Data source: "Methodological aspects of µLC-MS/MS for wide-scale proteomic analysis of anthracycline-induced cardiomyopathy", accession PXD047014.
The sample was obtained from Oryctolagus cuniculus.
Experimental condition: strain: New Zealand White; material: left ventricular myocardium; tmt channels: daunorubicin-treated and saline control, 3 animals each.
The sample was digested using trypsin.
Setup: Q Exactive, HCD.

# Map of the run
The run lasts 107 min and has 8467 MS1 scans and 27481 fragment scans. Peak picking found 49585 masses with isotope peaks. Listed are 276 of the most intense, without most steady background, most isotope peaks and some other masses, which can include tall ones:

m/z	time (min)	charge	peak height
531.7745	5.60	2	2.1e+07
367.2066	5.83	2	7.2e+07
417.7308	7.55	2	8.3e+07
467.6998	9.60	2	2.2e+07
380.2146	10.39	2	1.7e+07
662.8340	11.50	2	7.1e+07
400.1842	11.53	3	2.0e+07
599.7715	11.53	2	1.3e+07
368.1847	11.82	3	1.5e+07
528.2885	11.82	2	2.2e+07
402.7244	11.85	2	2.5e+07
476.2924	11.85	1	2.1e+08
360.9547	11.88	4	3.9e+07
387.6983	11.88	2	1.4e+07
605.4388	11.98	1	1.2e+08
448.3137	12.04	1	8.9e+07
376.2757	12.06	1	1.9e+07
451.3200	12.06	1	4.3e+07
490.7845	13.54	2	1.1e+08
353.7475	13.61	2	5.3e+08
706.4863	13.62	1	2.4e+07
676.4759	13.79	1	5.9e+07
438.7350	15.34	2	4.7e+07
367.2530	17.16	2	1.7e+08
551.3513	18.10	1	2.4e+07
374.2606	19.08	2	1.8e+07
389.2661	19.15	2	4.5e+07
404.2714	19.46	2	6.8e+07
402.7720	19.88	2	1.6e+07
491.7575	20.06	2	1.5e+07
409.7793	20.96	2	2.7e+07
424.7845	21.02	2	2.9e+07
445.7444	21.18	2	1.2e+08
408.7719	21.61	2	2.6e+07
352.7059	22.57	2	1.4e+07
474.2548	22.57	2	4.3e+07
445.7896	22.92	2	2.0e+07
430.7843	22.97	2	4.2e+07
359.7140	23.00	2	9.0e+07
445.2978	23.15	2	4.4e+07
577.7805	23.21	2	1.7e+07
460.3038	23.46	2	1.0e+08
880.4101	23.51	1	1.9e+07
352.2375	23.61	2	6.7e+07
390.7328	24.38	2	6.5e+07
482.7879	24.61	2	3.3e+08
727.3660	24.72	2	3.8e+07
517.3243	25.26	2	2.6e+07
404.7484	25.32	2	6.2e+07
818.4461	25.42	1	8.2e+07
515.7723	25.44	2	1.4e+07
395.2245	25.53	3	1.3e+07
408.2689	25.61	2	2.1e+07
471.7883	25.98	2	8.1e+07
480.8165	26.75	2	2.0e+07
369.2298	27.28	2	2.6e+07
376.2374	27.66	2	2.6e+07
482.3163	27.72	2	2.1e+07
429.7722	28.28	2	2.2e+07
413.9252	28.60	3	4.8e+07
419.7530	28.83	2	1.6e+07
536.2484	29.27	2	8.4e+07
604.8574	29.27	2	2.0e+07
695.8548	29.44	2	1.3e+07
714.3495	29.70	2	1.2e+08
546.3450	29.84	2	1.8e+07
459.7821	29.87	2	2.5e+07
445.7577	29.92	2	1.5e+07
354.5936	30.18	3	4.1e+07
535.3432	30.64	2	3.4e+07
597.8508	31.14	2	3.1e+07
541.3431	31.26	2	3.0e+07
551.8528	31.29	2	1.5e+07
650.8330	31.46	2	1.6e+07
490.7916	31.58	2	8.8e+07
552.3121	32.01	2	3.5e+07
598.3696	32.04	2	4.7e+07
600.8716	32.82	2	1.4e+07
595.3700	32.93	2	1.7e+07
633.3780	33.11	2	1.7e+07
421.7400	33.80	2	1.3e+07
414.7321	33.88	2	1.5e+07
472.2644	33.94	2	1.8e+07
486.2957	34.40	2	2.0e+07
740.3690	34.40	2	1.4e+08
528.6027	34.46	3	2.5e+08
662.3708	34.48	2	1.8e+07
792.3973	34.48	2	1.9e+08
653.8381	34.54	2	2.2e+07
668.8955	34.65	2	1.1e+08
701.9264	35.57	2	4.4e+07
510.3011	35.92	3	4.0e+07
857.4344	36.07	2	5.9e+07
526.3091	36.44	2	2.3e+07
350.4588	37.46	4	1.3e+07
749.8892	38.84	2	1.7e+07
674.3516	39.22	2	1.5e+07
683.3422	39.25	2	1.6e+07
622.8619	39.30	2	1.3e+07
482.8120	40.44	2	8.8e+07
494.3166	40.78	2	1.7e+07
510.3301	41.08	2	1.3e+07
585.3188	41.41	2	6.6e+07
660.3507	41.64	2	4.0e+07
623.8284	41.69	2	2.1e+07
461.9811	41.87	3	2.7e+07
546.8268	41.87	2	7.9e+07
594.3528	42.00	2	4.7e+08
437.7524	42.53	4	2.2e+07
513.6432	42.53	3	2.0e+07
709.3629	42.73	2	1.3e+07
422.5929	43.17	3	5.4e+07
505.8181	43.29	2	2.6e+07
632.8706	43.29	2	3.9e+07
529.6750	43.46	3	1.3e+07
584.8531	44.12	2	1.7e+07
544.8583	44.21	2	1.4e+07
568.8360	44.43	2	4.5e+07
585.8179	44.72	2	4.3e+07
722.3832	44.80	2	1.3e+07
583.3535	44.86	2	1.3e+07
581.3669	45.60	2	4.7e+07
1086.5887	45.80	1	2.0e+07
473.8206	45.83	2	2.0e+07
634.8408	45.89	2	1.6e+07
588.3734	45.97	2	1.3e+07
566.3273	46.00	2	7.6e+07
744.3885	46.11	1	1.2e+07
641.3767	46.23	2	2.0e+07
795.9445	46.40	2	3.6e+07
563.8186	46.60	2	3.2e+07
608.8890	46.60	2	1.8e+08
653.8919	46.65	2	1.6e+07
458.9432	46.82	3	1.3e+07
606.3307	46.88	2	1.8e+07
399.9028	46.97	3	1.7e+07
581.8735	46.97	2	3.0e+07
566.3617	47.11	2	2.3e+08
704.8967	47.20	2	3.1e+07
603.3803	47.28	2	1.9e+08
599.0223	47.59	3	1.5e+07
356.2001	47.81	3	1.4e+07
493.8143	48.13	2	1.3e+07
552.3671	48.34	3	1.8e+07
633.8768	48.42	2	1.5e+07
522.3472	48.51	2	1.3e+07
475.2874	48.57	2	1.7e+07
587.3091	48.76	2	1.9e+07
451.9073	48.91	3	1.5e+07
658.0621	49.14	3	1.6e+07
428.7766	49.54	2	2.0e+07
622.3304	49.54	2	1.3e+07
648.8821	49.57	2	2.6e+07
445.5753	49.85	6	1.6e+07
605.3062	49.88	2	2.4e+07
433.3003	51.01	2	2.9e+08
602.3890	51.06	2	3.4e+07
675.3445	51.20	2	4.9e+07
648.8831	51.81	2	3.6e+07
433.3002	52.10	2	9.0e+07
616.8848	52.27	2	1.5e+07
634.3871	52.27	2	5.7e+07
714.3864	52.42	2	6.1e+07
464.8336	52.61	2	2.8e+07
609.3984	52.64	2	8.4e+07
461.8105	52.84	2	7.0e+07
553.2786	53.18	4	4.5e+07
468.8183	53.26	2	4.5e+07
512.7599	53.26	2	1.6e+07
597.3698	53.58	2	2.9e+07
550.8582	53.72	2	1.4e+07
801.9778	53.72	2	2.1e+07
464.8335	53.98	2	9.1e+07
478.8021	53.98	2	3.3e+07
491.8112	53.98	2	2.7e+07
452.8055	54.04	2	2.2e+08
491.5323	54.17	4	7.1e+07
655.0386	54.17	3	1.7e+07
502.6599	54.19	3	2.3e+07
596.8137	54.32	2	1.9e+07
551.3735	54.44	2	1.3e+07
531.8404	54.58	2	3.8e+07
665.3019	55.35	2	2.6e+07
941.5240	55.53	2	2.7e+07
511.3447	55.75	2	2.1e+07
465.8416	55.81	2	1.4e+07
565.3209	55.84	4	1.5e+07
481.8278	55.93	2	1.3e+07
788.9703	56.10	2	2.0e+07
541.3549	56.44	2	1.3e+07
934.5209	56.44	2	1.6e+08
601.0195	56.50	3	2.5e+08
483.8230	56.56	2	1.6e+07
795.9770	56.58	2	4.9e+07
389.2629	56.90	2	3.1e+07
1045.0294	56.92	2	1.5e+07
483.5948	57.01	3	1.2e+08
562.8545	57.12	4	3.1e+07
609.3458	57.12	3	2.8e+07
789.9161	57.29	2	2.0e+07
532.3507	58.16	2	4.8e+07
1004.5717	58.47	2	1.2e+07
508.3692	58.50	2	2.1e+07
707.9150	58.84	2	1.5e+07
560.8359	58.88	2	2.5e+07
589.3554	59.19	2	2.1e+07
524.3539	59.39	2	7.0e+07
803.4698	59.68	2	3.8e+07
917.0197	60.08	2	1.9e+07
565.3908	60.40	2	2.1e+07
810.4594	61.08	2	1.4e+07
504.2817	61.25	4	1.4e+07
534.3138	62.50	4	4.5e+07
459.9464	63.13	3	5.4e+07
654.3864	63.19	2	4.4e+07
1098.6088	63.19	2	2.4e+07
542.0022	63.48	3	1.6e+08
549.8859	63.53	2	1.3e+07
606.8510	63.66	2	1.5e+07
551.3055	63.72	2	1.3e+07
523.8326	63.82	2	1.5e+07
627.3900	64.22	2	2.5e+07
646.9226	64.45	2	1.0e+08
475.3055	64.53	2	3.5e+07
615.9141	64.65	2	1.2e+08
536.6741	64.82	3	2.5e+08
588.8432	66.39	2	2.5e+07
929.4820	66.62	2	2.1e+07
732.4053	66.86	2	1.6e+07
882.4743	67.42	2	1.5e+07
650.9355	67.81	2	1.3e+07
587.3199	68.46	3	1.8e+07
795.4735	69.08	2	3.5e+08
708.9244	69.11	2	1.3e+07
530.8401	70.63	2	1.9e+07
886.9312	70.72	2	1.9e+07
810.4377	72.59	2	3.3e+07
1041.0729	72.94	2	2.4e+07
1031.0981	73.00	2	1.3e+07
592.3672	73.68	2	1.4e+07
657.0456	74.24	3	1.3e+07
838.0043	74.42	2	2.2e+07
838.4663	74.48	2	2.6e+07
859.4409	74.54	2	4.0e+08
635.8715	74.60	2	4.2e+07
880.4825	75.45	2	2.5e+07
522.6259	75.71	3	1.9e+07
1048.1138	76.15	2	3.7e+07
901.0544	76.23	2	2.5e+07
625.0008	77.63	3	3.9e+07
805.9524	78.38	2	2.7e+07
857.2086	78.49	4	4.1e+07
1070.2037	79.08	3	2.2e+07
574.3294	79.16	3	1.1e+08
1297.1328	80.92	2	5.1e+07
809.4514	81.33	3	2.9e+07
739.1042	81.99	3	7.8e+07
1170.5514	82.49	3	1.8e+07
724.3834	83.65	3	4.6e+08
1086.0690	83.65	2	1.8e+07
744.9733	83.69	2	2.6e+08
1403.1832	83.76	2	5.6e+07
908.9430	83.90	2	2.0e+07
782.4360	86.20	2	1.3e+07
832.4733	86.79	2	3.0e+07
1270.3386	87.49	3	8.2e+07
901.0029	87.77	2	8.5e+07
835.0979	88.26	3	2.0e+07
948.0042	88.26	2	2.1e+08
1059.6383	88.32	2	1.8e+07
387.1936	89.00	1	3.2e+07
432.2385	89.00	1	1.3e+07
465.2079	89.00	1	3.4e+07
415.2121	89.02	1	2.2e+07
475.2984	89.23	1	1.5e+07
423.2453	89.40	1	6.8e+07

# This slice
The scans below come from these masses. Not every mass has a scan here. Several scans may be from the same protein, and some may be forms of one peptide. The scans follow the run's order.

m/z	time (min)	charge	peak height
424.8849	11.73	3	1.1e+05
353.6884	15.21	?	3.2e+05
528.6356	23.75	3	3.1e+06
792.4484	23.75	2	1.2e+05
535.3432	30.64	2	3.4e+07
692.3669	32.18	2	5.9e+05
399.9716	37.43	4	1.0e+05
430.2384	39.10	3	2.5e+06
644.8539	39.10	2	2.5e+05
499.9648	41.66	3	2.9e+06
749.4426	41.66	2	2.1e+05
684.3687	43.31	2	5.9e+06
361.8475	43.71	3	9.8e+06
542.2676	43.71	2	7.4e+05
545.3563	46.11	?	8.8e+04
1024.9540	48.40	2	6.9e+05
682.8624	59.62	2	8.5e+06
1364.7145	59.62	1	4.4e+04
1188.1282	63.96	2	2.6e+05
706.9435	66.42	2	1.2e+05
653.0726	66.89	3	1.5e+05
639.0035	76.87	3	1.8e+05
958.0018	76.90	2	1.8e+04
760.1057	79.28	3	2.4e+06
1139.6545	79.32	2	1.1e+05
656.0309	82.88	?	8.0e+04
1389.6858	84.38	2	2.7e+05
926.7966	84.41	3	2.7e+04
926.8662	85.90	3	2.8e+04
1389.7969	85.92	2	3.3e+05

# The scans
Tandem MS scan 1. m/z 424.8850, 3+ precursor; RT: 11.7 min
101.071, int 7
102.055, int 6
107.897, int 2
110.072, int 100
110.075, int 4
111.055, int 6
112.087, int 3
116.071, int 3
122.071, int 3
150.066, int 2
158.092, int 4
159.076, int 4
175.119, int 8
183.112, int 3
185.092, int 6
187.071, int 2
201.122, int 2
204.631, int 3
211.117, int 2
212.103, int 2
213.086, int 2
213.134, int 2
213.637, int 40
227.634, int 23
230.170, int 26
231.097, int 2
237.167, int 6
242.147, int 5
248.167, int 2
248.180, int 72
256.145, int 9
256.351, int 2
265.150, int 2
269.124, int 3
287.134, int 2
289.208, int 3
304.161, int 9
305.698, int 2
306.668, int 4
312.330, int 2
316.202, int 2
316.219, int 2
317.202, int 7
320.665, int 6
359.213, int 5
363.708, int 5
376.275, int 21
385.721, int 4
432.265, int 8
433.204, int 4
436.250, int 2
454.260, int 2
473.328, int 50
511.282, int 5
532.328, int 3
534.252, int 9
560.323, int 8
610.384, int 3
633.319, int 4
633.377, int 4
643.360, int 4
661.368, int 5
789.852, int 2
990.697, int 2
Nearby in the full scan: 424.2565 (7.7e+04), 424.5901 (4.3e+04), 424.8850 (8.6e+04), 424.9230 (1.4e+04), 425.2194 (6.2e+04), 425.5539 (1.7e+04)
Top candidate: [TMT6plex]-SHGEVTEER
Posterior probability: 99%
Other possibilities: n/a
Source protein: Calcium-binding and coiled-coil domain-containing protein 1 (CALCOCO1, G1SW76)
Matched peaks: 102.055 (Imm-E) | 110.072 (Imm-H) | 112.087 (Imm-R-NH3) | 158.092 (y1-NH3) | 175.119 (y1) | 227.634 (b2²⁺) | 230.170 (cleaved tag) | 256.145 (b3²⁺) | 287.134 (y2-NH3) | 289.208 (a1) | 304.161 (y2) | 317.202 (b1) | 320.665 (b4²⁺) | 433.204 (y3) | 436.250 (b2-H2O) | 454.260 (b2) | 511.282 (b3) | 534.252 (y4) | 633.319 (y5)

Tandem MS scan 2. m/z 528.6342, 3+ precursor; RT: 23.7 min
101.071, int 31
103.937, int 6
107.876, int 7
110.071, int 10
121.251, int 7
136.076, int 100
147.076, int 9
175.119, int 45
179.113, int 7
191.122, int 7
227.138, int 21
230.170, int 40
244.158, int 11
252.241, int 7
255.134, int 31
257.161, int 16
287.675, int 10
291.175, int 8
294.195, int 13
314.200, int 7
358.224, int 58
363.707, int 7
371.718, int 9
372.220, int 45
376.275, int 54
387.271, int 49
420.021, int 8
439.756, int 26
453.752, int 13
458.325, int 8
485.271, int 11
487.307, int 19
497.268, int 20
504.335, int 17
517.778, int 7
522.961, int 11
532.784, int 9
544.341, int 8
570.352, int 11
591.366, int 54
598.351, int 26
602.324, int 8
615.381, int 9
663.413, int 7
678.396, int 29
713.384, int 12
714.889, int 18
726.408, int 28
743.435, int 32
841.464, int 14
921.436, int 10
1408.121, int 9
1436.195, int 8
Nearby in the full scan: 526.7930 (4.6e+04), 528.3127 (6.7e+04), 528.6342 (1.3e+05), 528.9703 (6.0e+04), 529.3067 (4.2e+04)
Top candidate: [TMT6plex]-RGTAQYSSQK[TMT6plex]
Posterior probability: 99%
Other possibilities: n/a
Source protein: Plakophilin-2 (PKP2, A0A5F9CBV1)
Matched peaks: 101.071 (Imm-Q) | 136.076 (Imm-Y) | 230.170 (cleaved tag) | 244.158 (y2-NH3²⁺) | 287.675 (y3-NH3²⁺) | 363.707 (b5-NH3²⁺) | 372.220 (b5²⁺) | 376.275 (y1) | 453.752 (b6²⁺) | 485.271 (y6²⁺) | 487.307 (y2-NH3) | 497.268 (b7²⁺) | 504.335 (y2) | 522.961 (precursor-NH3³⁺) | 544.341 (b3) | 591.366 (y3) | 598.351 (b4-NH3) | 615.381 (b4) | 678.396 (y4) | 726.408 (b5-NH3) | 743.435 (b5) | 841.464 (y5)

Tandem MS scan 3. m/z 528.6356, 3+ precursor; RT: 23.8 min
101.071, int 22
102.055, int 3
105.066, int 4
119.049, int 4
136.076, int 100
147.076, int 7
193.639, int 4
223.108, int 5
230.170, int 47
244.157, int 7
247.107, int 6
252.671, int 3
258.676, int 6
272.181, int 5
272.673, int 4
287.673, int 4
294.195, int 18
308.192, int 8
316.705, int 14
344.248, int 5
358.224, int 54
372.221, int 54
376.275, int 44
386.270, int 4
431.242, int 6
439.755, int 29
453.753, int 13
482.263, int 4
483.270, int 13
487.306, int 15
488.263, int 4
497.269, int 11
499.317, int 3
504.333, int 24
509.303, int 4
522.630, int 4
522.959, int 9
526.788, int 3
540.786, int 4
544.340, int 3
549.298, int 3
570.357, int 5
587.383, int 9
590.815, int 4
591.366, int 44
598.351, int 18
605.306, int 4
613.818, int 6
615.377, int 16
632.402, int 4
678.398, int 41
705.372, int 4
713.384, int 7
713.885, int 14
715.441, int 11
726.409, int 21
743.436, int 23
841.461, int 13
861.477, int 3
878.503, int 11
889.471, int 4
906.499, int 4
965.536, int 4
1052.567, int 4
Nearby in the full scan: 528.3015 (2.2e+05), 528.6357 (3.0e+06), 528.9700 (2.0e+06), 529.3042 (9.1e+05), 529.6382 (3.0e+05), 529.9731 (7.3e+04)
Same precursor as scan 2 and at about the same time. Recurring here: that scan's b5²⁺, b6²⁺, b7²⁺, y1, y2, y3, y4 and y5.
Top candidate: [TMT6plex]-RGTAQYSSQK[TMT6plex]
Posterior probability: 99%
Other possibilities: n/a
Source protein: Plakophilin-2 (PKP2, A0A5F9CBV1)
Matched peaks: 101.071 (Imm-Q) | 136.076 (Imm-Y) | 193.639 (b1²⁺) | 230.170 (cleaved tag) | 244.157 (y2-NH3²⁺) | 252.671 (y2²⁺) | 272.673 (b3²⁺) | 287.673 (y3-NH3²⁺) | 308.192 (b4²⁺) | 372.221 (b5²⁺) | 376.275 (y1) | 386.270 (b1) | 453.753 (b6²⁺) | 487.306 (y2-NH3) | 488.263 (b7-H2O²⁺) | 497.269 (b7²⁺) | 504.333 (y2) | 522.630 (precursor-H2O³⁺) | 522.959 (precursor-NH3³⁺) | 540.786 (b8²⁺) | 544.340 (b3) | 587.383 (a4) | 590.815 (y9-H2O²⁺) | 591.366 (y3) | 598.351 (b4-NH3) | 615.377 (b4) | 678.398 (y4) | 715.441 (a5) | 726.409 (b5-NH3) | 743.436 (b5) | 841.461 (y5) | 878.503 (a6) | 889.471 (b6-NH3) | 906.499 (b6)

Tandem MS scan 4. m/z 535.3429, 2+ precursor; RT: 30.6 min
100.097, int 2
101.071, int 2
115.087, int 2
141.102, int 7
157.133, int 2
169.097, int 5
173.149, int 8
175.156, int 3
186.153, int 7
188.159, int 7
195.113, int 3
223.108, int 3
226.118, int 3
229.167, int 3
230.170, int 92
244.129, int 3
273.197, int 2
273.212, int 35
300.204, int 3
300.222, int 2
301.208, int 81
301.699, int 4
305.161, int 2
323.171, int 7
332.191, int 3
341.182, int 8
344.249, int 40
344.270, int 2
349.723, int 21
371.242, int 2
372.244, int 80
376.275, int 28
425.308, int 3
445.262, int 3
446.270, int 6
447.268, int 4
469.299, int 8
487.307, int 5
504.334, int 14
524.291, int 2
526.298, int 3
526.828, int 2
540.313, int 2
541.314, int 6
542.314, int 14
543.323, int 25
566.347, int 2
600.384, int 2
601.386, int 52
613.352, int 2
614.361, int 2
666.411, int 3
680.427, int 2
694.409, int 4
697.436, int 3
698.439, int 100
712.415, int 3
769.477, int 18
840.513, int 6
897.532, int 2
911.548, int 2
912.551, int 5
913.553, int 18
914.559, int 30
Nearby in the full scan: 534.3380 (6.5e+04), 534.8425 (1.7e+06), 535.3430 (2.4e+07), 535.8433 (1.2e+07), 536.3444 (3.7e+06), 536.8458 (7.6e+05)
Top candidate: [TMT6plex]-AAPPAGK[TMT6plex]
Posterior probability: 75%
Other possibilities: n/a
Matched peaks: 141.102 (AP-CO internal) | 169.097 (AP internal) | 195.113 (PP internal) | 226.118 (PAG internal) | 230.170 (cleaved tag) | 273.212 (a1) | 301.208 (b1) | 323.171 (PPAG internal) | 344.249 (a2) | 349.723 (y5²⁺) | 372.244 (b2) | 376.275 (y1) | 469.299 (b3) | 487.307 (y3-NH3) | 504.334 (y3) | 526.828 (precursor-NH3²⁺) | 566.347 (b4) | 601.386 (y4) | 666.411 (a6) | 694.409 (b6) | 698.439 (y5) | 769.477 (y6)

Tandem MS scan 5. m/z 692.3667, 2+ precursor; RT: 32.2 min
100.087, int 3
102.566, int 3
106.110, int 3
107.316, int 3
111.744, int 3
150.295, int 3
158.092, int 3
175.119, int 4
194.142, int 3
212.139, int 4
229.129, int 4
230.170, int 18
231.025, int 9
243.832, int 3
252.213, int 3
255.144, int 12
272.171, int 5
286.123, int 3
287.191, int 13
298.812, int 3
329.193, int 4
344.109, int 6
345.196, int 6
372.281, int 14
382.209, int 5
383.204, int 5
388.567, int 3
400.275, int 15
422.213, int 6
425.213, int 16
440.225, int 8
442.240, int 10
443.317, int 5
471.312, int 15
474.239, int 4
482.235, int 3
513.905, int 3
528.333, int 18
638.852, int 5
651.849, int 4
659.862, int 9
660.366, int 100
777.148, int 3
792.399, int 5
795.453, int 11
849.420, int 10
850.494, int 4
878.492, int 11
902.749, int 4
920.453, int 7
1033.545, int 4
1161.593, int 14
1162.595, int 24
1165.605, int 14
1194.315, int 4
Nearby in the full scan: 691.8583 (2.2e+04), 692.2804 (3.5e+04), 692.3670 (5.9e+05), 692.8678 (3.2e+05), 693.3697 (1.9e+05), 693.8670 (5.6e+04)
Top candidate: [TMT6plex]-GLAGPP[Oxidation]GM[Oxidation]P[Oxidation]GPR
Posterior probability: 70%
Other possibilities: n/a
Source protein: Collagen type III alpha 1 chain (COL3A1, G1T8J0), if the peptide is right
Matched peaks: 158.092 (y1-NH3) | 175.119 (y1) | 230.170 (cleaved tag) | 255.144 (y2-NH3) | 272.171 (y2) | 287.191 (b1) | 329.193 (y3) | 372.281 (a2) | 400.275 (b2) | 425.213 (y4-NH3) | 442.240 (y4) | 443.317 (a3) | 471.312 (b3) | 528.333 (b4) | 660.366 (precursor-CH4SO²⁺) | 792.399 (y8-CH4SO) | 795.453 (b7) | 849.420 (y9-CH4SO) | 878.492 (b8-CH4SO) | 920.453 (y10-CH4SO) | 1033.545 (y11-CH4SO)

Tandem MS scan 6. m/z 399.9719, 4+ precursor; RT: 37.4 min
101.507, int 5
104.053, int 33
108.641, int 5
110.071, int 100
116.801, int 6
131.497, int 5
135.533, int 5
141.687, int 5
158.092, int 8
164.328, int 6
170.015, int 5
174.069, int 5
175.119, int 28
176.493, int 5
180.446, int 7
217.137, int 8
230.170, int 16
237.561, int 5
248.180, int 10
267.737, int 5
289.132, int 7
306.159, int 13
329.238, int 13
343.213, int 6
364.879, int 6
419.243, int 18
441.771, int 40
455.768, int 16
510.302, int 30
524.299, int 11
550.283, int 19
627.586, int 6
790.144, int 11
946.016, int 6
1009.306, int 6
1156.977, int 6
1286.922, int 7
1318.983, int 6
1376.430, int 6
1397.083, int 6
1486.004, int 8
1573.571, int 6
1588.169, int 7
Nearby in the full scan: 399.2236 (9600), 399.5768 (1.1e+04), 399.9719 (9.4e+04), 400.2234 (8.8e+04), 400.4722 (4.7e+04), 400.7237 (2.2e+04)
Top candidate: [TMT6plex]-VAERPQHMLMR
Posterior probability: 95%
Other possibilities: n/a
Source protein: Ribonucleoside-diphosphate reductase (RRM1, G1T5A0)
Matched peaks: 104.053 (Imm-M) | 110.071 (Imm-H) | 158.092 (y1-NH3) | 175.119 (y1) | 230.170 (cleaved tag) | 289.132 (y2-NH3) | 306.159 (y2) | 329.238 (b1) | 343.213 (b4²⁺) | 419.243 (y3) | 455.768 (b6²⁺) | 524.299 (b7²⁺) | 550.283 (y4)

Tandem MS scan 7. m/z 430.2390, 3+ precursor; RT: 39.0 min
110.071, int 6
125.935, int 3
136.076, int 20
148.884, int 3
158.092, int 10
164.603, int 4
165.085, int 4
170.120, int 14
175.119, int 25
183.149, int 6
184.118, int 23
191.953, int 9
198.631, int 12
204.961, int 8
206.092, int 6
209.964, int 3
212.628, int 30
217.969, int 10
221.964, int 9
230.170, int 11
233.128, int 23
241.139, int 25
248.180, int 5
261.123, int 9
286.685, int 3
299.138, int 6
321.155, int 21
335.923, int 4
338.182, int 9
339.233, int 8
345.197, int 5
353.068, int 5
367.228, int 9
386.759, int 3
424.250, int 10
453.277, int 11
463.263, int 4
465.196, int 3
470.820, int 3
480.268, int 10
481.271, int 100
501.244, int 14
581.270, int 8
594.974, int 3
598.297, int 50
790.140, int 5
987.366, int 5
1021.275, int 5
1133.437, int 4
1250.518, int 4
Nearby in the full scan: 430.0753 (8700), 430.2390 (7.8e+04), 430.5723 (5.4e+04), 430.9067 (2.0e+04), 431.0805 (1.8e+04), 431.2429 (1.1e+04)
Top candidate: [TMT6plex]-HGGPLPYYR
Posterior probability: 99%
Other possibilities: n/a
Source protein: Amine oxidase (AOC3, A0A5F9D990)
Matched peaks: 110.071 (Imm-H) | 136.076 (Imm-Y) | 158.092 (y1-NH3) | 175.119 (y1) | 184.118 (b1²⁺) | 212.628 (b2²⁺) | 230.170 (cleaved tag) | 233.128 (PY-CO internal) | 241.139 (b3²⁺) | 261.123 (PY internal) | 321.155 (y2-NH3) | 338.182 (y2) | 339.233 (a1) | 367.228 (b1) | 424.250 (b2) | 453.277 (a3) | 463.263 (b3-H2O) | 481.271 (b3) | 501.244 (y3) | 581.270 (y4-NH3) | 598.297 (y4)

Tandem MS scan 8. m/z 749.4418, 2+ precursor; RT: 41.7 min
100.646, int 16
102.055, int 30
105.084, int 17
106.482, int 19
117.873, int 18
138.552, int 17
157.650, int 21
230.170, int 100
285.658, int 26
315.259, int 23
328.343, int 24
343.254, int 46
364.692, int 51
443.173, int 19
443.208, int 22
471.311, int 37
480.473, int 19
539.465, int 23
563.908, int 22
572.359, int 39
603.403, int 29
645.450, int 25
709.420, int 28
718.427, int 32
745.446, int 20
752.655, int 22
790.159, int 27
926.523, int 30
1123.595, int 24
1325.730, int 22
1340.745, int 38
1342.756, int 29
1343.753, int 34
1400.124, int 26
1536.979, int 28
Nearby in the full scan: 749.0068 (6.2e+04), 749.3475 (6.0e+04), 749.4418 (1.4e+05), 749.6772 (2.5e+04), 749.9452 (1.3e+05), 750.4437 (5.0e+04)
Top candidate: [TMT6plex]-LQTHADLNK[TMT6plex]
Posterior probability: 99%
Other possibilities: n/a
Source protein: Spectrin beta chain (SPTB, G1SD01)
Matched peaks: 230.170 (cleaved tag) | 315.259 (a1) | 343.254 (b1) | 471.311 (b2) | 572.359 (b3) | 603.403 (y3) | 709.420 (b4) | 718.427 (y4) | 926.523 (y6)

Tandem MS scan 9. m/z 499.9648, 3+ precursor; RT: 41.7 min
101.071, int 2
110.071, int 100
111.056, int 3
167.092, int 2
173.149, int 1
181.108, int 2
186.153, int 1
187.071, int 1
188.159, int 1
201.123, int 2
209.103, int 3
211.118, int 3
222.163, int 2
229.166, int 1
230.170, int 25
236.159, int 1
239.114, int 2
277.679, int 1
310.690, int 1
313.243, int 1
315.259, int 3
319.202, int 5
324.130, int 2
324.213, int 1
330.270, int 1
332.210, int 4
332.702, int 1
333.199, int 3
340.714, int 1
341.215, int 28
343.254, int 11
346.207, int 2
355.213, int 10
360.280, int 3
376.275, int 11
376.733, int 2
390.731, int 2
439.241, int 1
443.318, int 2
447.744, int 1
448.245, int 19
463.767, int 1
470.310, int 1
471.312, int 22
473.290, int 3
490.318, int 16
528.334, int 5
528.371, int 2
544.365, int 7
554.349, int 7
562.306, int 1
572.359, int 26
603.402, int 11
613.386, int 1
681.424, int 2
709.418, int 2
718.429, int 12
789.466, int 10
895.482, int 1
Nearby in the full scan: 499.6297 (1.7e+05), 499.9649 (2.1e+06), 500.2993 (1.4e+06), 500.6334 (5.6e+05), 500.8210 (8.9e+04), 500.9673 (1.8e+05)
Same neutral mass as scan 8, in a different charge state and at about the same time. Recurring here: scan 8's b1, b2, b3, b4, y3 and y4.
Top candidate: [TMT6plex]-LQTHADLNK[TMT6plex]
Posterior probability: 99%
Other possibilities: n/a
Source protein: Spectrin beta chain (SPTB, G1SD01)
Matched peaks: 101.071 (Imm-Q) | 110.071 (Imm-H) | 181.108 (HA-CO internal) | 187.071 (AD internal) | 209.103 (HA internal) | 211.118 (TH-CO internal) | 230.170 (cleaved tag) | 239.114 (TH internal) | 315.259 (a1) | 324.130 (HAD internal) | 343.254 (b1) | 346.207 (b4-H2O²⁺) | 355.213 (b4²⁺) | 376.275 (y1) | 390.731 (b5²⁺) | 439.241 (b6-H2O²⁺) | 443.318 (a2) | 448.245 (b6²⁺) | 463.767 (y6²⁺) | 471.312 (b2) | 473.290 (y2-NH3) | 490.318 (y2) | 544.365 (a3) | 554.349 (b3-H2O) | 572.359 (b3) | 603.402 (y3) | 681.424 (a4) | 709.418 (b4) | 718.429 (y4) | 789.466 (y5) | 895.482 (b6)

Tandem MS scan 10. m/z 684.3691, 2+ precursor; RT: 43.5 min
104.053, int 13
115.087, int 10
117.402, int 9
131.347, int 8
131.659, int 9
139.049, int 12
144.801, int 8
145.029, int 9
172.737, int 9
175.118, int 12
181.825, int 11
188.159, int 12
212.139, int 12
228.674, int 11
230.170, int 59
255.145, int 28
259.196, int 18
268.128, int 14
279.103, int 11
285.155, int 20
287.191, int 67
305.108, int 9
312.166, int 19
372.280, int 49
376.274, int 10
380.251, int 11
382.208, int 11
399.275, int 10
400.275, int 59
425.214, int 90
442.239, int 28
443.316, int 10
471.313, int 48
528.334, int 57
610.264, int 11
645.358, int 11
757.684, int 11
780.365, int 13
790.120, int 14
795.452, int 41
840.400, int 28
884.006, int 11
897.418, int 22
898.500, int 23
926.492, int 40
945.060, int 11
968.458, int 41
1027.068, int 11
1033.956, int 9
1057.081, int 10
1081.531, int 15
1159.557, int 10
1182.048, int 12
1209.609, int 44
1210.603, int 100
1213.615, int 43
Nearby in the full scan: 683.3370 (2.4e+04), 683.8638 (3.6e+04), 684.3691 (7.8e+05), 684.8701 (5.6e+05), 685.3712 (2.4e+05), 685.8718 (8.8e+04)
Top candidate: [TMT6plex]-GLAGPP[Oxidation]GMP[Oxidation]GPR
Posterior probability: 70%
Other possibilities: n/a
Source protein: Collagen type III alpha 1 chain (COL3A1, G1T8J0), if the peptide is right
Matched peaks: 104.053 (Imm-M) | 175.118 (y1) | 230.170 (cleaved tag) | 255.145 (y2-NH3) | 259.196 (a1) | 268.128 (GPP[Oxidation] internal) | 287.191 (b1) | 312.166 (y3-NH3) | 372.280 (a2) | 400.275 (b2) | 425.214 (y4-NH3) | 442.239 (y4) | 443.316 (a3) | 471.313 (b3) | 528.334 (b4) | 795.452 (b7) | 840.400 (y8) | 897.418 (y9) | 898.500 (a8) | 926.492 (b8) | 968.458 (y10) | 1081.531 (y11)

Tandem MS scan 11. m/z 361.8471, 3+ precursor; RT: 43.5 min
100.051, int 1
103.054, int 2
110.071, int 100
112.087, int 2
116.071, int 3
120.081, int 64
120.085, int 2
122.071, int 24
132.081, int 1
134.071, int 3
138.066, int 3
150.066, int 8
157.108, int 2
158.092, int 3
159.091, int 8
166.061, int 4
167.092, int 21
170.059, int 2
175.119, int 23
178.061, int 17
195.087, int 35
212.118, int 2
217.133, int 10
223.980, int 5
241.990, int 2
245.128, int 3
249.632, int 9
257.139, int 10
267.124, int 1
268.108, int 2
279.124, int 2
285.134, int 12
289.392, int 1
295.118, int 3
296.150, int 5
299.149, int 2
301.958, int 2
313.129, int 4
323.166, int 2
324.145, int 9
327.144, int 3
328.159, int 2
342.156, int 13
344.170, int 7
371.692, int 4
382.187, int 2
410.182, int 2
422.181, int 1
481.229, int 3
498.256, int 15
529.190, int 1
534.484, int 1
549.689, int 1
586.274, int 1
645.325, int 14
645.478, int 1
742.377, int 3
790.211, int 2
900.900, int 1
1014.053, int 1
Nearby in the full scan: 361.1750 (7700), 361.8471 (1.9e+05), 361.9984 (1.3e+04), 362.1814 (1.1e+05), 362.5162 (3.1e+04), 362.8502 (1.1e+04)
Top candidate: GHFPFHWR
Posterior probability: 98%
Other possibilities: n/a
Source protein: Histidine-rich glycoprotein (HRG, Q28640)
Matched peaks: 110.071 (Imm-H) | 112.087 (Imm-R-NH3) | 120.081 (Imm-F) | 157.108 (y1-H2O) | 158.092 (y1-NH3) | 159.091 (Imm-W) | 167.092 (a2) | 175.119 (y1) | 195.087 (b2) | 217.133 (FP-CO internal) | 245.128 (FP internal) | 249.632 (y3²⁺) | 257.139 (HF-CO internal) | 285.134 (HF internal) | 323.166 (y4²⁺) | 324.145 (b3-H2O) | 342.156 (b3) | 344.170 (y2-NH3) | 371.692 (y5²⁺) | 382.187 (HFP internal) | 481.229 (y3-NH3) | 498.256 (y3) | 586.274 (b5) | 645.325 (y4) | 742.377 (y5)

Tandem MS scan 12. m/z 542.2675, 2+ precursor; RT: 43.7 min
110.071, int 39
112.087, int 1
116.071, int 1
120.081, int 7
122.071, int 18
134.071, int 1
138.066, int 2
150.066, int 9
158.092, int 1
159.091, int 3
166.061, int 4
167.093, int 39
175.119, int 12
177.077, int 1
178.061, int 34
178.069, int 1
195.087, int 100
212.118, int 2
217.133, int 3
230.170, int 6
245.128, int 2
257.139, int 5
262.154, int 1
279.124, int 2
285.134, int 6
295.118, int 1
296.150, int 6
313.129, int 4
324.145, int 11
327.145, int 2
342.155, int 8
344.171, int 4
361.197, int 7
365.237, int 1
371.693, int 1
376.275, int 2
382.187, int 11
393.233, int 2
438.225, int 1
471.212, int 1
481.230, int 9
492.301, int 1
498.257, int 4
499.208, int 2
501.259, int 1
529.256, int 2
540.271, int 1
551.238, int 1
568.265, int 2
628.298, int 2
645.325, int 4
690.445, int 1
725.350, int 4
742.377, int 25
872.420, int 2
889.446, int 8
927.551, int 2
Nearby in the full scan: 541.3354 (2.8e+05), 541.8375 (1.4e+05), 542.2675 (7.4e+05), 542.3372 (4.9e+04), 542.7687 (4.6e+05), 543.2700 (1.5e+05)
Same neutral mass as scan 11, in a different charge state and at about the same time. The peaks in common include that scan's b2, b3, y1, y3, y4, y5 and y5²⁺.
Top candidate: GHFPFHWR
Posterior probability: 99%
Other possibilities: n/a
Source protein: Histidine-rich glycoprotein (HRG, Q28640)
Matched peaks: 110.071 (Imm-H) | 112.087 (Imm-R-NH3) | 120.081 (Imm-F) | 158.092 (y1-NH3) | 159.091 (Imm-W) | 167.093 (a2) | 175.119 (y1) | 177.077 (b2-H2O) | 195.087 (b2) | 217.133 (FP-CO internal) | 245.128 (FP internal) | 257.139 (HF-CO internal) | 285.134 (HF internal) | 324.145 (b3-H2O) | 342.155 (b3) | 344.171 (y2-NH3) | 361.197 (y2) | 371.693 (y5²⁺) | 382.187 (HFP internal) | 471.212 (FHW internal) | 481.230 (y3-NH3) | 498.257 (y3) | 529.256 (HFPF internal) | 568.265 (b5-H2O) | 628.298 (y4-NH3) | 645.325 (y4) | 725.350 (y5-NH3) | 742.377 (y5) | 872.420 (y6-NH3) | 889.446 (y6)

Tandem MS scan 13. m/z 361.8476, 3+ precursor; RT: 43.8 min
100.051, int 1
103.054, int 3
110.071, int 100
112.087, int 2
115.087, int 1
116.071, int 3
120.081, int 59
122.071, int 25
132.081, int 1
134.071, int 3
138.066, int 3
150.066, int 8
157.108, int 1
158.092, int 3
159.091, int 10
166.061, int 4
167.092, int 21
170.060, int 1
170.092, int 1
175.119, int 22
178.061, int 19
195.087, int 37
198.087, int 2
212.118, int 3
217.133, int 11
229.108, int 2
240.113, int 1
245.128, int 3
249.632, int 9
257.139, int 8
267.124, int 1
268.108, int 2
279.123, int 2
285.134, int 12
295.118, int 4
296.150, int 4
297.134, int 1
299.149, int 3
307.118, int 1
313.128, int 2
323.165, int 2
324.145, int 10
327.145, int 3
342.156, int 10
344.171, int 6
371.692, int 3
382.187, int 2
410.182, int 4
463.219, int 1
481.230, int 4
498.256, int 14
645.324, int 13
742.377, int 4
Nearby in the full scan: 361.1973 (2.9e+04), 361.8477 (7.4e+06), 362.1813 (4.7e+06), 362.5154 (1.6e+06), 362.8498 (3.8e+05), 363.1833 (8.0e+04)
Same neutral mass as scan 12, at another charge and at about the same time. The peaks in common include scan 12's b2, b3, y1, y3, y4, y5 and y5²⁺.
Top candidate: GHFPFHWR
Posterior probability: 98%
Other possibilities: n/a
Source protein: Histidine-rich glycoprotein (HRG, Q28640)
Matched peaks: 110.071 (Imm-H) | 112.087 (Imm-R-NH3) | 120.081 (Imm-F) | 157.108 (y1-H2O) | 158.092 (y1-NH3) | 159.091 (Imm-W) | 167.092 (a2) | 175.119 (y1) | 195.087 (b2) | 217.133 (FP-CO internal) | 245.128 (FP internal) | 249.632 (y3²⁺) | 257.139 (HF-CO internal) | 285.134 (HF internal) | 323.165 (y4²⁺) | 324.145 (b3-H2O) | 342.156 (b3) | 344.171 (y2-NH3) | 371.692 (y5²⁺) | 382.187 (HFP internal) | 481.230 (y3-NH3) | 498.256 (y3) | 645.324 (y4) | 742.377 (y5)

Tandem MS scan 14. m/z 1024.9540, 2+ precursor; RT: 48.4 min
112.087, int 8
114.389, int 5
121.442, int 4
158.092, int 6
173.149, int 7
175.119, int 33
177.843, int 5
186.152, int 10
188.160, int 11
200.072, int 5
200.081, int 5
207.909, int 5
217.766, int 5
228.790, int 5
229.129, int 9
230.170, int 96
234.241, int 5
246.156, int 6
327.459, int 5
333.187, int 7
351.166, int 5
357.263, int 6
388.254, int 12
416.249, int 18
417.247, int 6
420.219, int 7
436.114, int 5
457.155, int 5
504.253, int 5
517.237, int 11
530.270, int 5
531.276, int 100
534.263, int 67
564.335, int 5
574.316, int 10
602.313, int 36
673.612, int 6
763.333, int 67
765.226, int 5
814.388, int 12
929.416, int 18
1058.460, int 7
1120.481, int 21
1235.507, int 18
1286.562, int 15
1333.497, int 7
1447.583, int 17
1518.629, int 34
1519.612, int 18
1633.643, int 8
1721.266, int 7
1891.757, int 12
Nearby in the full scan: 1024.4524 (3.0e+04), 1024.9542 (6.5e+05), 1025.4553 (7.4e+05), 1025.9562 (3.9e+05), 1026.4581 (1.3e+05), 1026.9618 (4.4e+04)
Top candidate: [TMT6plex]-WDAPDDELDNDNSSAR
Posterior probability: 99%
Other possibilities: n/a
Source protein: Spectrin beta chain (SPTB, G1SD01)
Matched peaks: 112.087 (Imm-R-NH3) | 158.092 (y1-NH3) | 175.119 (y1) | 229.129 (y2-NH3) | 230.170 (cleaved tag) | 246.156 (y2) | 333.187 (y3) | 388.254 (a1) | 416.249 (b1) | 420.219 (y4) | 457.155 (PDDE internal) | 517.237 (y5-NH3) | 531.276 (b2) | 534.263 (y5) | 574.316 (a3) | 602.313 (b3) | 763.333 (y7) | 814.388 (b5) | 929.416 (b6) | 1058.460 (b7) | 1120.481 (y10) | 1235.507 (y11) | 1286.562 (b9) | 1333.497 (y12-NH3) | 1447.583 (y13) | 1518.629 (y14) | 1633.643 (y15)

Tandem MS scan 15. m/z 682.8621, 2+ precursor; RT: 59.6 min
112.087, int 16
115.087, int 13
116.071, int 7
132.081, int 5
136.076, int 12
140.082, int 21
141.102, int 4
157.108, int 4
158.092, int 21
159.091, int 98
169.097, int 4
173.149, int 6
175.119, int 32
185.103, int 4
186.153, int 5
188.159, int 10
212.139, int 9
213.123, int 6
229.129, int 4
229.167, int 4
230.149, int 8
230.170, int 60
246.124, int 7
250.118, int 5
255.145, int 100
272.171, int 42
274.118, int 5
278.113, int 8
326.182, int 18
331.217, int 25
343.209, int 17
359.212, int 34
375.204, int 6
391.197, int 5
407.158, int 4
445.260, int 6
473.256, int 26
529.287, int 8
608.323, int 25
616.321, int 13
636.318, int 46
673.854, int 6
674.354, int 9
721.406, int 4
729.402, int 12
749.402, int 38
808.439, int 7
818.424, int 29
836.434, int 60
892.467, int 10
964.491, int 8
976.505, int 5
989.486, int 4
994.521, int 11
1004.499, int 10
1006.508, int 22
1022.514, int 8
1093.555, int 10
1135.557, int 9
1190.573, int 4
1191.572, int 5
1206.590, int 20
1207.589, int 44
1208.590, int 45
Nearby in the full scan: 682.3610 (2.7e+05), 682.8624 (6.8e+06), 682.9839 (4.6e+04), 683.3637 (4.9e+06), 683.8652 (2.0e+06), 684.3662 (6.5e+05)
Top candidate: [TMT6plex]-ENYLSWAPR
Posterior probability: 99%
Other possibilities: n/a
Source protein: Plakophilin-2 (PKP2, A0A5F9CBV1)
Matched peaks: 112.087 (Imm-R-NH3) | 136.076 (Imm-Y) | 141.102 (AP-CO internal) | 157.108 (y1-H2O) | 158.092 (y1-NH3) | 159.091 (Imm-W) | 169.097 (AP internal) | 175.119 (y1) | 230.170 (cleaved tag) | 246.124 (SW-CO internal) | 250.118 (NY-CO internal) | 255.145 (y2-NH3) | 272.171 (y2) | 274.118 (SW internal) | 278.113 (NY internal) | 326.182 (y3-NH3) | 331.217 (a1) | 343.209 (y3) | 359.212 (b1) | 391.197 (NYL internal) | 445.260 (a2) | 473.256 (b2) | 529.287 (y4) | 608.323 (a3) | 616.321 (y5) | 636.318 (b3) | 673.854 (precursor-H2O²⁺) | 674.354 (precursor-NH3²⁺) | 721.406 (a4) | 729.402 (y6) | 749.402 (b4) | 808.439 (a5) | 818.424 (b5-H2O) | 836.434 (b5) | 892.467 (y7) | 989.486 (y8-NH3) | 994.521 (a6) | 1004.499 (b6-H2O) | 1006.508 (y8) | 1022.514 (b6) | 1093.555 (b7)

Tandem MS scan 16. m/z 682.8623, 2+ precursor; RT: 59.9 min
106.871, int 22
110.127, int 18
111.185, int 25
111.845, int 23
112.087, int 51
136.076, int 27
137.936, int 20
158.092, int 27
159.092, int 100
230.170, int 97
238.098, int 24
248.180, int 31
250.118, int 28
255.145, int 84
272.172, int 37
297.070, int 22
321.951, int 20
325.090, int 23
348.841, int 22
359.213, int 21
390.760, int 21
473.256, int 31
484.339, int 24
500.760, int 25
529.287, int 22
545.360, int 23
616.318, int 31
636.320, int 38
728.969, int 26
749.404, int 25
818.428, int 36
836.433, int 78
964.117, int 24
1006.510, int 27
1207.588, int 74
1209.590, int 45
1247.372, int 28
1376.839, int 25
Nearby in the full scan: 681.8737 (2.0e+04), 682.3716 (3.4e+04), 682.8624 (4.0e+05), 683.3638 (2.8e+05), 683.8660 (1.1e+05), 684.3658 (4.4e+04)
The same precursor as scan 15 and at about the same time. The peaks in common include scan 15's b2, b3, b4, b5, y2, y4, y5 and y8.
Top candidate: [TMT6plex]-ENYLSWAPR
Posterior probability: 99%
Other possibilities: n/a
Source protein: Plakophilin-2 (PKP2, A0A5F9CBV1)
Matched peaks: 112.087 (Imm-R-NH3) | 136.076 (Imm-Y) | 158.092 (y1-NH3) | 159.092 (Imm-W) | 230.170 (cleaved tag) | 255.145 (y2-NH3) | 272.172 (y2) | 359.213 (b1) | 473.256 (b2) | 529.287 (y4) | 616.318 (y5) | 636.320 (b3) | 749.404 (b4) | 818.428 (b5-H2O) | 836.433 (b5) | 1006.510 (y8)

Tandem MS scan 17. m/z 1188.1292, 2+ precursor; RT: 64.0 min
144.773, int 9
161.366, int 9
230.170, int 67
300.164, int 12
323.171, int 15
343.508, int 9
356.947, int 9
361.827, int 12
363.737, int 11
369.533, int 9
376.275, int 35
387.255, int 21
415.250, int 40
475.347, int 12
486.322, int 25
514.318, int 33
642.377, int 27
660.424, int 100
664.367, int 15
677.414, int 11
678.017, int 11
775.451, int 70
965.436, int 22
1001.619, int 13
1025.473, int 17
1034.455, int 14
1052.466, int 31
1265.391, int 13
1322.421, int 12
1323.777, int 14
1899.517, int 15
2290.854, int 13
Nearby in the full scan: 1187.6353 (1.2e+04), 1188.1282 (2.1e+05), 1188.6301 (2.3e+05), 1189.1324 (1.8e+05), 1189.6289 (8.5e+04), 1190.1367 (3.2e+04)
Top candidate: [TMT6plex]-GQVQSC[Methylthio]SSPPQLLN[Deamidated]GQVK[TMT6plex]
Posterior probability: 99%
Other possibilities: n/a
Source protein: Complement factor H (LOC100340175, A0A5F9DPA3)
Matched peaks: 230.170 (cleaved tag) | 323.171 (PPQ internal) | 376.275 (y1) | 387.255 (a2) | 415.250 (b2) | 475.347 (y2) | 486.322 (a3) | 514.318 (b3) | 642.377 (b4) | 660.424 (y4) | 664.367 (PPQLLN[Deamidated] internal) | 775.451 (y5) | 965.436 (b7) | 1001.619 (y7) | 1034.455 (b8-H2O) | 1052.466 (b8) | 1323.777 (y10)

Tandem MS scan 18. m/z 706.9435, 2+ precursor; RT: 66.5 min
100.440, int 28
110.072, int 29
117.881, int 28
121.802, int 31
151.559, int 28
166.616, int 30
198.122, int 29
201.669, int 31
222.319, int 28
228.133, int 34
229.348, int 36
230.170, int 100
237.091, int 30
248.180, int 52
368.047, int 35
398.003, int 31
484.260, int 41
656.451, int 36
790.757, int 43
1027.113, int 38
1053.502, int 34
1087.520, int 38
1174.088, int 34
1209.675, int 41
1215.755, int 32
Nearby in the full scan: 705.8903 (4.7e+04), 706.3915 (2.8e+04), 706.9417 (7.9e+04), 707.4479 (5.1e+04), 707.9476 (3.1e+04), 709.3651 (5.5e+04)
Top candidate: not identified

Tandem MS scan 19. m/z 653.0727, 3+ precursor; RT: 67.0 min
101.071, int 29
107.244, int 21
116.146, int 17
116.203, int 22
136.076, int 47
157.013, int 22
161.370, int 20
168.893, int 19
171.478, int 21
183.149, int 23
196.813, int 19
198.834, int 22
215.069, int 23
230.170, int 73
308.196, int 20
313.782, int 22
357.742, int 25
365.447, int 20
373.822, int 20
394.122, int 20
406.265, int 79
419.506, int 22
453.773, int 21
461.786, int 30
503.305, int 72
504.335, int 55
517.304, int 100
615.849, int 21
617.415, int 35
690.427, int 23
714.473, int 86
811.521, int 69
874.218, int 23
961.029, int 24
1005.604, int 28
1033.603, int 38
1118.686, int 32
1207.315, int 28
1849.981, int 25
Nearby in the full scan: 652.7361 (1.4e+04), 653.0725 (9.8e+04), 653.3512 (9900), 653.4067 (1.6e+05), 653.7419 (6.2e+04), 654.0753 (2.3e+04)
Top candidate: [TMT6plex]-RIGSVYQLPPLQK[TMT6plex]
Posterior probability: 90%
Other possibilities: n/a
Source protein: Histidine-rich glycoprotein (HRG, Q28640)
Matched peaks: 101.071 (Imm-Q) | 136.076 (Imm-Y) | 230.170 (cleaved tag) | 308.196 (LPP internal) | 357.742 (y4²⁺) | 406.265 (y5²⁺) | 504.335 (y2) | 517.304 (b7²⁺) | 617.415 (y3) | 714.473 (y4) | 811.521 (y5) | 1005.604 (a7) | 1033.603 (b7)

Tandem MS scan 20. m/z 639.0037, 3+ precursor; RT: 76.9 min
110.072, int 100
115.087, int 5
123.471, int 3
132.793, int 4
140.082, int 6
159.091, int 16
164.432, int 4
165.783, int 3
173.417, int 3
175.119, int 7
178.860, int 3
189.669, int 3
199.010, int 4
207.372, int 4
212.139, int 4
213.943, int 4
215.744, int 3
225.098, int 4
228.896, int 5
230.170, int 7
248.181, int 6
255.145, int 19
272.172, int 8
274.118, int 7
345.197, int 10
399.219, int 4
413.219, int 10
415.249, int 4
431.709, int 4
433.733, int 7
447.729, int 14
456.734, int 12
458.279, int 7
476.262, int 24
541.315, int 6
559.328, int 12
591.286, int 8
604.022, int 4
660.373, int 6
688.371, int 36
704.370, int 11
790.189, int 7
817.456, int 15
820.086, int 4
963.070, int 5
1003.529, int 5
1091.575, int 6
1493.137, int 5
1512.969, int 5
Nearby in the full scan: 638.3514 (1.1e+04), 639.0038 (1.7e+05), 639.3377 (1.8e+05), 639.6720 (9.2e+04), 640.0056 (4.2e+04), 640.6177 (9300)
Top candidate: [TMT6plex]-N[Deamidated]LTEHSWLLDGFPR
Posterior probability: 99%
Other possibilities: n/a
Source protein: GTP:AMP phosphotransferase AK3, mitochondrial (AK3, Q95J94)
Matched peaks: 110.072 (Imm-H) | 159.091 (Imm-W) | 175.119 (y1) | 225.098 (HS internal) | 230.170 (cleaved tag) | 255.145 (y2-NH3) | 272.172 (y2) | 274.118 (SW internal) | 345.197 (b1) | 413.219 (b5²⁺) | 447.729 (b6-H2O²⁺) | 456.734 (b6²⁺) | 458.279 (b2) | 476.262 (y4) | 541.315 (b3-H2O) | 559.328 (b3) | 591.286 (y5) | 660.373 (a4) | 688.371 (b4) | 704.370 (y6) | 817.456 (y7) | 1003.529 (y8)

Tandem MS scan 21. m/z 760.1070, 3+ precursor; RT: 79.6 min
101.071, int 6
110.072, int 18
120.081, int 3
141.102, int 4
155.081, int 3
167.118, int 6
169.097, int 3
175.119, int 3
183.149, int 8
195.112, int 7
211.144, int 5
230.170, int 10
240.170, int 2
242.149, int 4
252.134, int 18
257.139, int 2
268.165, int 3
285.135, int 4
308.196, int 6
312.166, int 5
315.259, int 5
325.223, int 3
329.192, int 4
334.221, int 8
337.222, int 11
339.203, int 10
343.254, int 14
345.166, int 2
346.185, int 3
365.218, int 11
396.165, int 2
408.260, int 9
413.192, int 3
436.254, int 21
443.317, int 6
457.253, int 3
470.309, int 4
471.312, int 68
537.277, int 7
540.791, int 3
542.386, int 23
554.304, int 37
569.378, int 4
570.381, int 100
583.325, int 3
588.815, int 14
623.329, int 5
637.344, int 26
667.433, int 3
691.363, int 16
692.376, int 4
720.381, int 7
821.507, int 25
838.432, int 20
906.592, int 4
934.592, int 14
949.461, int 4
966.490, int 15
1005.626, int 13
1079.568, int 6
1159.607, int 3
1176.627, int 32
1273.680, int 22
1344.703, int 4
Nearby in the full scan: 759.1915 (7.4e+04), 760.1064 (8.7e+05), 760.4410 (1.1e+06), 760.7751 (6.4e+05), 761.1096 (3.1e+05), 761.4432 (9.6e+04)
Top candidate: [TMT6plex]-LQVPPGLAPPLQFHPQGPR
Posterior probability: 99%
Other possibilities: n/a
Source protein: Amine oxidase (AOC3, A0A5F9D990)
Matched peaks: 101.071 (Imm-Q) | 110.072 (Imm-H) | 120.081 (Imm-F) | 141.102 (AP-CO internal) | 155.081 (PG internal) | 167.118 (PP-CO internal) | 169.097 (AP internal) | 175.119 (y1) | 183.149 (PL-CO internal) | 195.112 (PP internal) | 211.144 (PL internal) | 230.170 (cleaved tag) | 242.149 (LQ internal) | 252.134 (PPG internal) | 257.139 (FH-CO internal) | 268.165 (PGL internal) | 285.135 (FH internal) | 308.196 (PPL internal) | 312.166 (y3-NH3) | 315.259 (a1) | 329.192 (y3) | 339.203 (PLQ internal) | 343.254 (b1) | 346.185 (y6²⁺) | 365.218 (PPGL internal) | 413.192 (QFH internal) | 436.254 (PPLQ internal) | 443.317 (a2) | 457.253 (y4) | 471.312 (b2) | 537.277 (y5-NH3) | 542.386 (a3) | 554.304 (y5) | 570.381 (b3) | 583.325 (PPLQF internal) | 588.815 (y10²⁺) | 623.329 (PLQFH internal) | 637.344 (y11²⁺) | 667.433 (b4) | 691.363 (y6) | 720.381 (PPLQFH internal) | 821.507 (b6) | 838.432 (y7) | 906.592 (a7) | 934.592 (b7) | 949.461 (y8-NH3) | 966.490 (y8) | 1005.626 (b8) | 1079.568 (y9) | 1159.607 (y10-NH3) | 1176.627 (y10) | 1273.680 (y11)

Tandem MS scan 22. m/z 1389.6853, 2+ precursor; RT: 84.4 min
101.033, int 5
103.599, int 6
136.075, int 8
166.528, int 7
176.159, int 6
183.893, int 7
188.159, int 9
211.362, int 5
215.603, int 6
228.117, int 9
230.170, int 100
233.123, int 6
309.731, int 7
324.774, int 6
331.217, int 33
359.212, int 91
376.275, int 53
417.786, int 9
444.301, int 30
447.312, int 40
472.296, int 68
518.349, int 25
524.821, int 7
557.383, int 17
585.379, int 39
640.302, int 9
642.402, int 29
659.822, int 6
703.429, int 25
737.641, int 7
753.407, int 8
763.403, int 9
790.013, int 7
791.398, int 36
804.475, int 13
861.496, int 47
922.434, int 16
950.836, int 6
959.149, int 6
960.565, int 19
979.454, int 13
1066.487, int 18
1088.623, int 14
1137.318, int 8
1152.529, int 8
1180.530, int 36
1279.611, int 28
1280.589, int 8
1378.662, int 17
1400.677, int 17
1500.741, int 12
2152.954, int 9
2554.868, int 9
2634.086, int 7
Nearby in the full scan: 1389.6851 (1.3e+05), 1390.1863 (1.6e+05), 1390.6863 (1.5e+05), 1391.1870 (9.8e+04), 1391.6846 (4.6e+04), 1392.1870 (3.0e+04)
Top candidate: [TMT6plex]-ELLGC[Methylthio]MGSNVVYC[Methylthio]GAVGTGQAAK[TMT6plex]
Posterior probability: 99%
Other possibilities: n/a
Source protein: 3-hydroxyisobutyrate dehydrogenase, mitochondrial (HIBADH, A0A5F9D3W0)
Matched peaks: 136.075 (Imm-Y) | 230.170 (cleaved tag) | 331.217 (a1) | 359.212 (b1) | 376.275 (y1) | 444.301 (a2) | 447.312 (y2) | 472.296 (b2) | 518.349 (y3) | 557.383 (a3) | 585.379 (b3) | 642.402 (b4) | 703.429 (y5) | 763.403 (a5) | 791.398 (b5) | 804.475 (y6) | 861.496 (y7) | 922.434 (b6) | 960.565 (y8) | 979.454 (b7) | 1066.487 (b8) | 1088.623 (y10) | 1180.530 (b9) | 1279.611 (b10) | 1378.662 (b11) | 1400.677 (y12)

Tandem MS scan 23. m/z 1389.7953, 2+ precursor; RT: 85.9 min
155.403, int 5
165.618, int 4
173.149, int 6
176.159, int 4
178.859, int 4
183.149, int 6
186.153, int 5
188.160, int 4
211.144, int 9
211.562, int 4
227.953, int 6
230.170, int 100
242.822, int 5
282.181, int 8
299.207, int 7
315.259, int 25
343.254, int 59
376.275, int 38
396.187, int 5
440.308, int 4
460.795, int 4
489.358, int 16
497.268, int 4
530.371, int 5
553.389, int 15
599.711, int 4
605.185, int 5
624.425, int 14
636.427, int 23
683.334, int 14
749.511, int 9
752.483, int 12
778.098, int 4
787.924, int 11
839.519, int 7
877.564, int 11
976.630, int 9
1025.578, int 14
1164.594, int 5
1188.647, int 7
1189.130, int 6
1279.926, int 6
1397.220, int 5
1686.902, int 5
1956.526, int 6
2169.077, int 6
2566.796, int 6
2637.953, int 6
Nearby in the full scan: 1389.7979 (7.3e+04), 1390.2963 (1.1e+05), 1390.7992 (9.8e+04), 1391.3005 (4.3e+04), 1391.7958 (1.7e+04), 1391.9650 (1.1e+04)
Top candidate: [TMT6plex]-LPLAQSADYGTNLQTVQLFIK[TMT6plex]
Posterior probability: 99%
Other possibilities: n/a
Source protein: Spectrin beta chain (SPTB, G1SD01)
Matched peaks: 183.149 (PL-CO internal) | 211.144 (PL internal) | 230.170 (cleaved tag) | 282.181 (PLA internal) | 315.259 (a1) | 343.254 (b1) | 376.275 (y1) | 440.308 (b2) | 489.358 (y2) | 497.268 (PLAQS internal) | 553.389 (b3) | 624.425 (b4) | 636.427 (y3) | 749.511 (y4) | 752.483 (b5) | 839.519 (b6) | 877.564 (y5) | 976.630 (y6) | 1025.578 (b8) | 1188.647 (b9)

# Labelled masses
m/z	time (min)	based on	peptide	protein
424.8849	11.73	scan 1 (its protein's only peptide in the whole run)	[TMT6plex]-SHGEVTEER	CALCOCO1 (rests on one peptide)
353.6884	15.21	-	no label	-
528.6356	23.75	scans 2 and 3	[TMT6plex]-RGTAQYSSQK[TMT6plex]	PKP2
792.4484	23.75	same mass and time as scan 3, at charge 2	[TMT6plex]-RGTAQYSSQK[TMT6plex]	PKP2
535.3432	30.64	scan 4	[TMT6plex]-AAPPAGK[TMT6plex] (uncertain)	-
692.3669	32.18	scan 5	[TMT6plex]-GLAGPP[Oxidation]GM[Oxidation]P[Oxidation]GPR (uncertain)	COL3A1, if the peptide is right
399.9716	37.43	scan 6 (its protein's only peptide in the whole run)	[TMT6plex]-VAERPQHMLMR	RRM1 (rests on one peptide)
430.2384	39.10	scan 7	[TMT6plex]-HGGPLPYYR	AOC3
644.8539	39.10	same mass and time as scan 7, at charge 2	[TMT6plex]-HGGPLPYYR	AOC3
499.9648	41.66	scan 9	[TMT6plex]-LQTHADLNK[TMT6plex]	SPTB
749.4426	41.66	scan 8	[TMT6plex]-LQTHADLNK[TMT6plex]	SPTB
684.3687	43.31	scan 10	[TMT6plex]-GLAGPP[Oxidation]GMP[Oxidation]GPR (uncertain)	COL3A1, if the peptide is right
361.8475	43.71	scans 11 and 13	GHFPFHWR	HRG
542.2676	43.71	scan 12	GHFPFHWR	HRG
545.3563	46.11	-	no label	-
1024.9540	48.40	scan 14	[TMT6plex]-WDAPDDELDNDNSSAR	SPTB
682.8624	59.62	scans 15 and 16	[TMT6plex]-ENYLSWAPR	PKP2
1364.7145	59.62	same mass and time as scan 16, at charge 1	[TMT6plex]-ENYLSWAPR	PKP2
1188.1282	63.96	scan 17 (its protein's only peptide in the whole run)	[TMT6plex]-GQVQSC[Methylthio]SSPPQLLN[Deamidated]GQVK[TMT6plex]	Complement factor H (A0A5F9DPA3) (rests on one peptide)
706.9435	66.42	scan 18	no label	-
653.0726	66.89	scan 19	[TMT6plex]-RIGSVYQLPPLQK[TMT6plex]	HRG
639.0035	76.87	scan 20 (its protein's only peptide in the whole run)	[TMT6plex]-N[Deamidated]LTEHSWLLDGFPR	AK3 (rests on one peptide)
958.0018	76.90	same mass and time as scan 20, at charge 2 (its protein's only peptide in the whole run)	[TMT6plex]-N[Deamidated]LTEHSWLLDGFPR	AK3 (rests on one peptide)
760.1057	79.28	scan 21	[TMT6plex]-LQVPPGLAPPLQFHPQGPR	AOC3
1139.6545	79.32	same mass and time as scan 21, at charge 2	[TMT6plex]-LQVPPGLAPPLQFHPQGPR	AOC3
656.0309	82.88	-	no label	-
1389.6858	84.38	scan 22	[TMT6plex]-ELLGC[Methylthio]MGSNVVYC[Methylthio]GAVGTGQAAK[TMT6plex]	HIBADH
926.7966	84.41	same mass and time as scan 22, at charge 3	[TMT6plex]-ELLGC[Methylthio]MGSNVVYC[Methylthio]GAVGTGQAAK[TMT6plex]	HIBADH
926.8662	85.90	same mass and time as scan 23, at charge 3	[TMT6plex]-LPLAQSADYGTNLQTVQLFIK[TMT6plex]	SPTB
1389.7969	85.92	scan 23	[TMT6plex]-LPLAQSADYGTNLQTVQLFIK[TMT6plex]	SPTB

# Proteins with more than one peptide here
- Scans 2, 3, 15 and 16: 2 peptides of Plakophilin-2 (PKP2, A0A5F9CBV1). These scans cover residues 81-90 and 208-216 of its 773 residues.
- Scans 7 and 21: 2 peptides of Amine oxidase (AOC3, A0A5F9D990). These scans cover residues 160-168 and 304-322 of its 763 residues.
- Scans 8, 9, 14 and 23: 3 peptides of Spectrin beta chain (SPTB, G1SD01). These scans cover residues 23-38, 1339-1347 and 1452-1472 of its 2283 residues.
- Scans 11, 12, 13 and 19: 2 peptides of Histidine-rich glycoprotein (HRG, Q28640). These scans cover residues 447-467 of its 526 residues.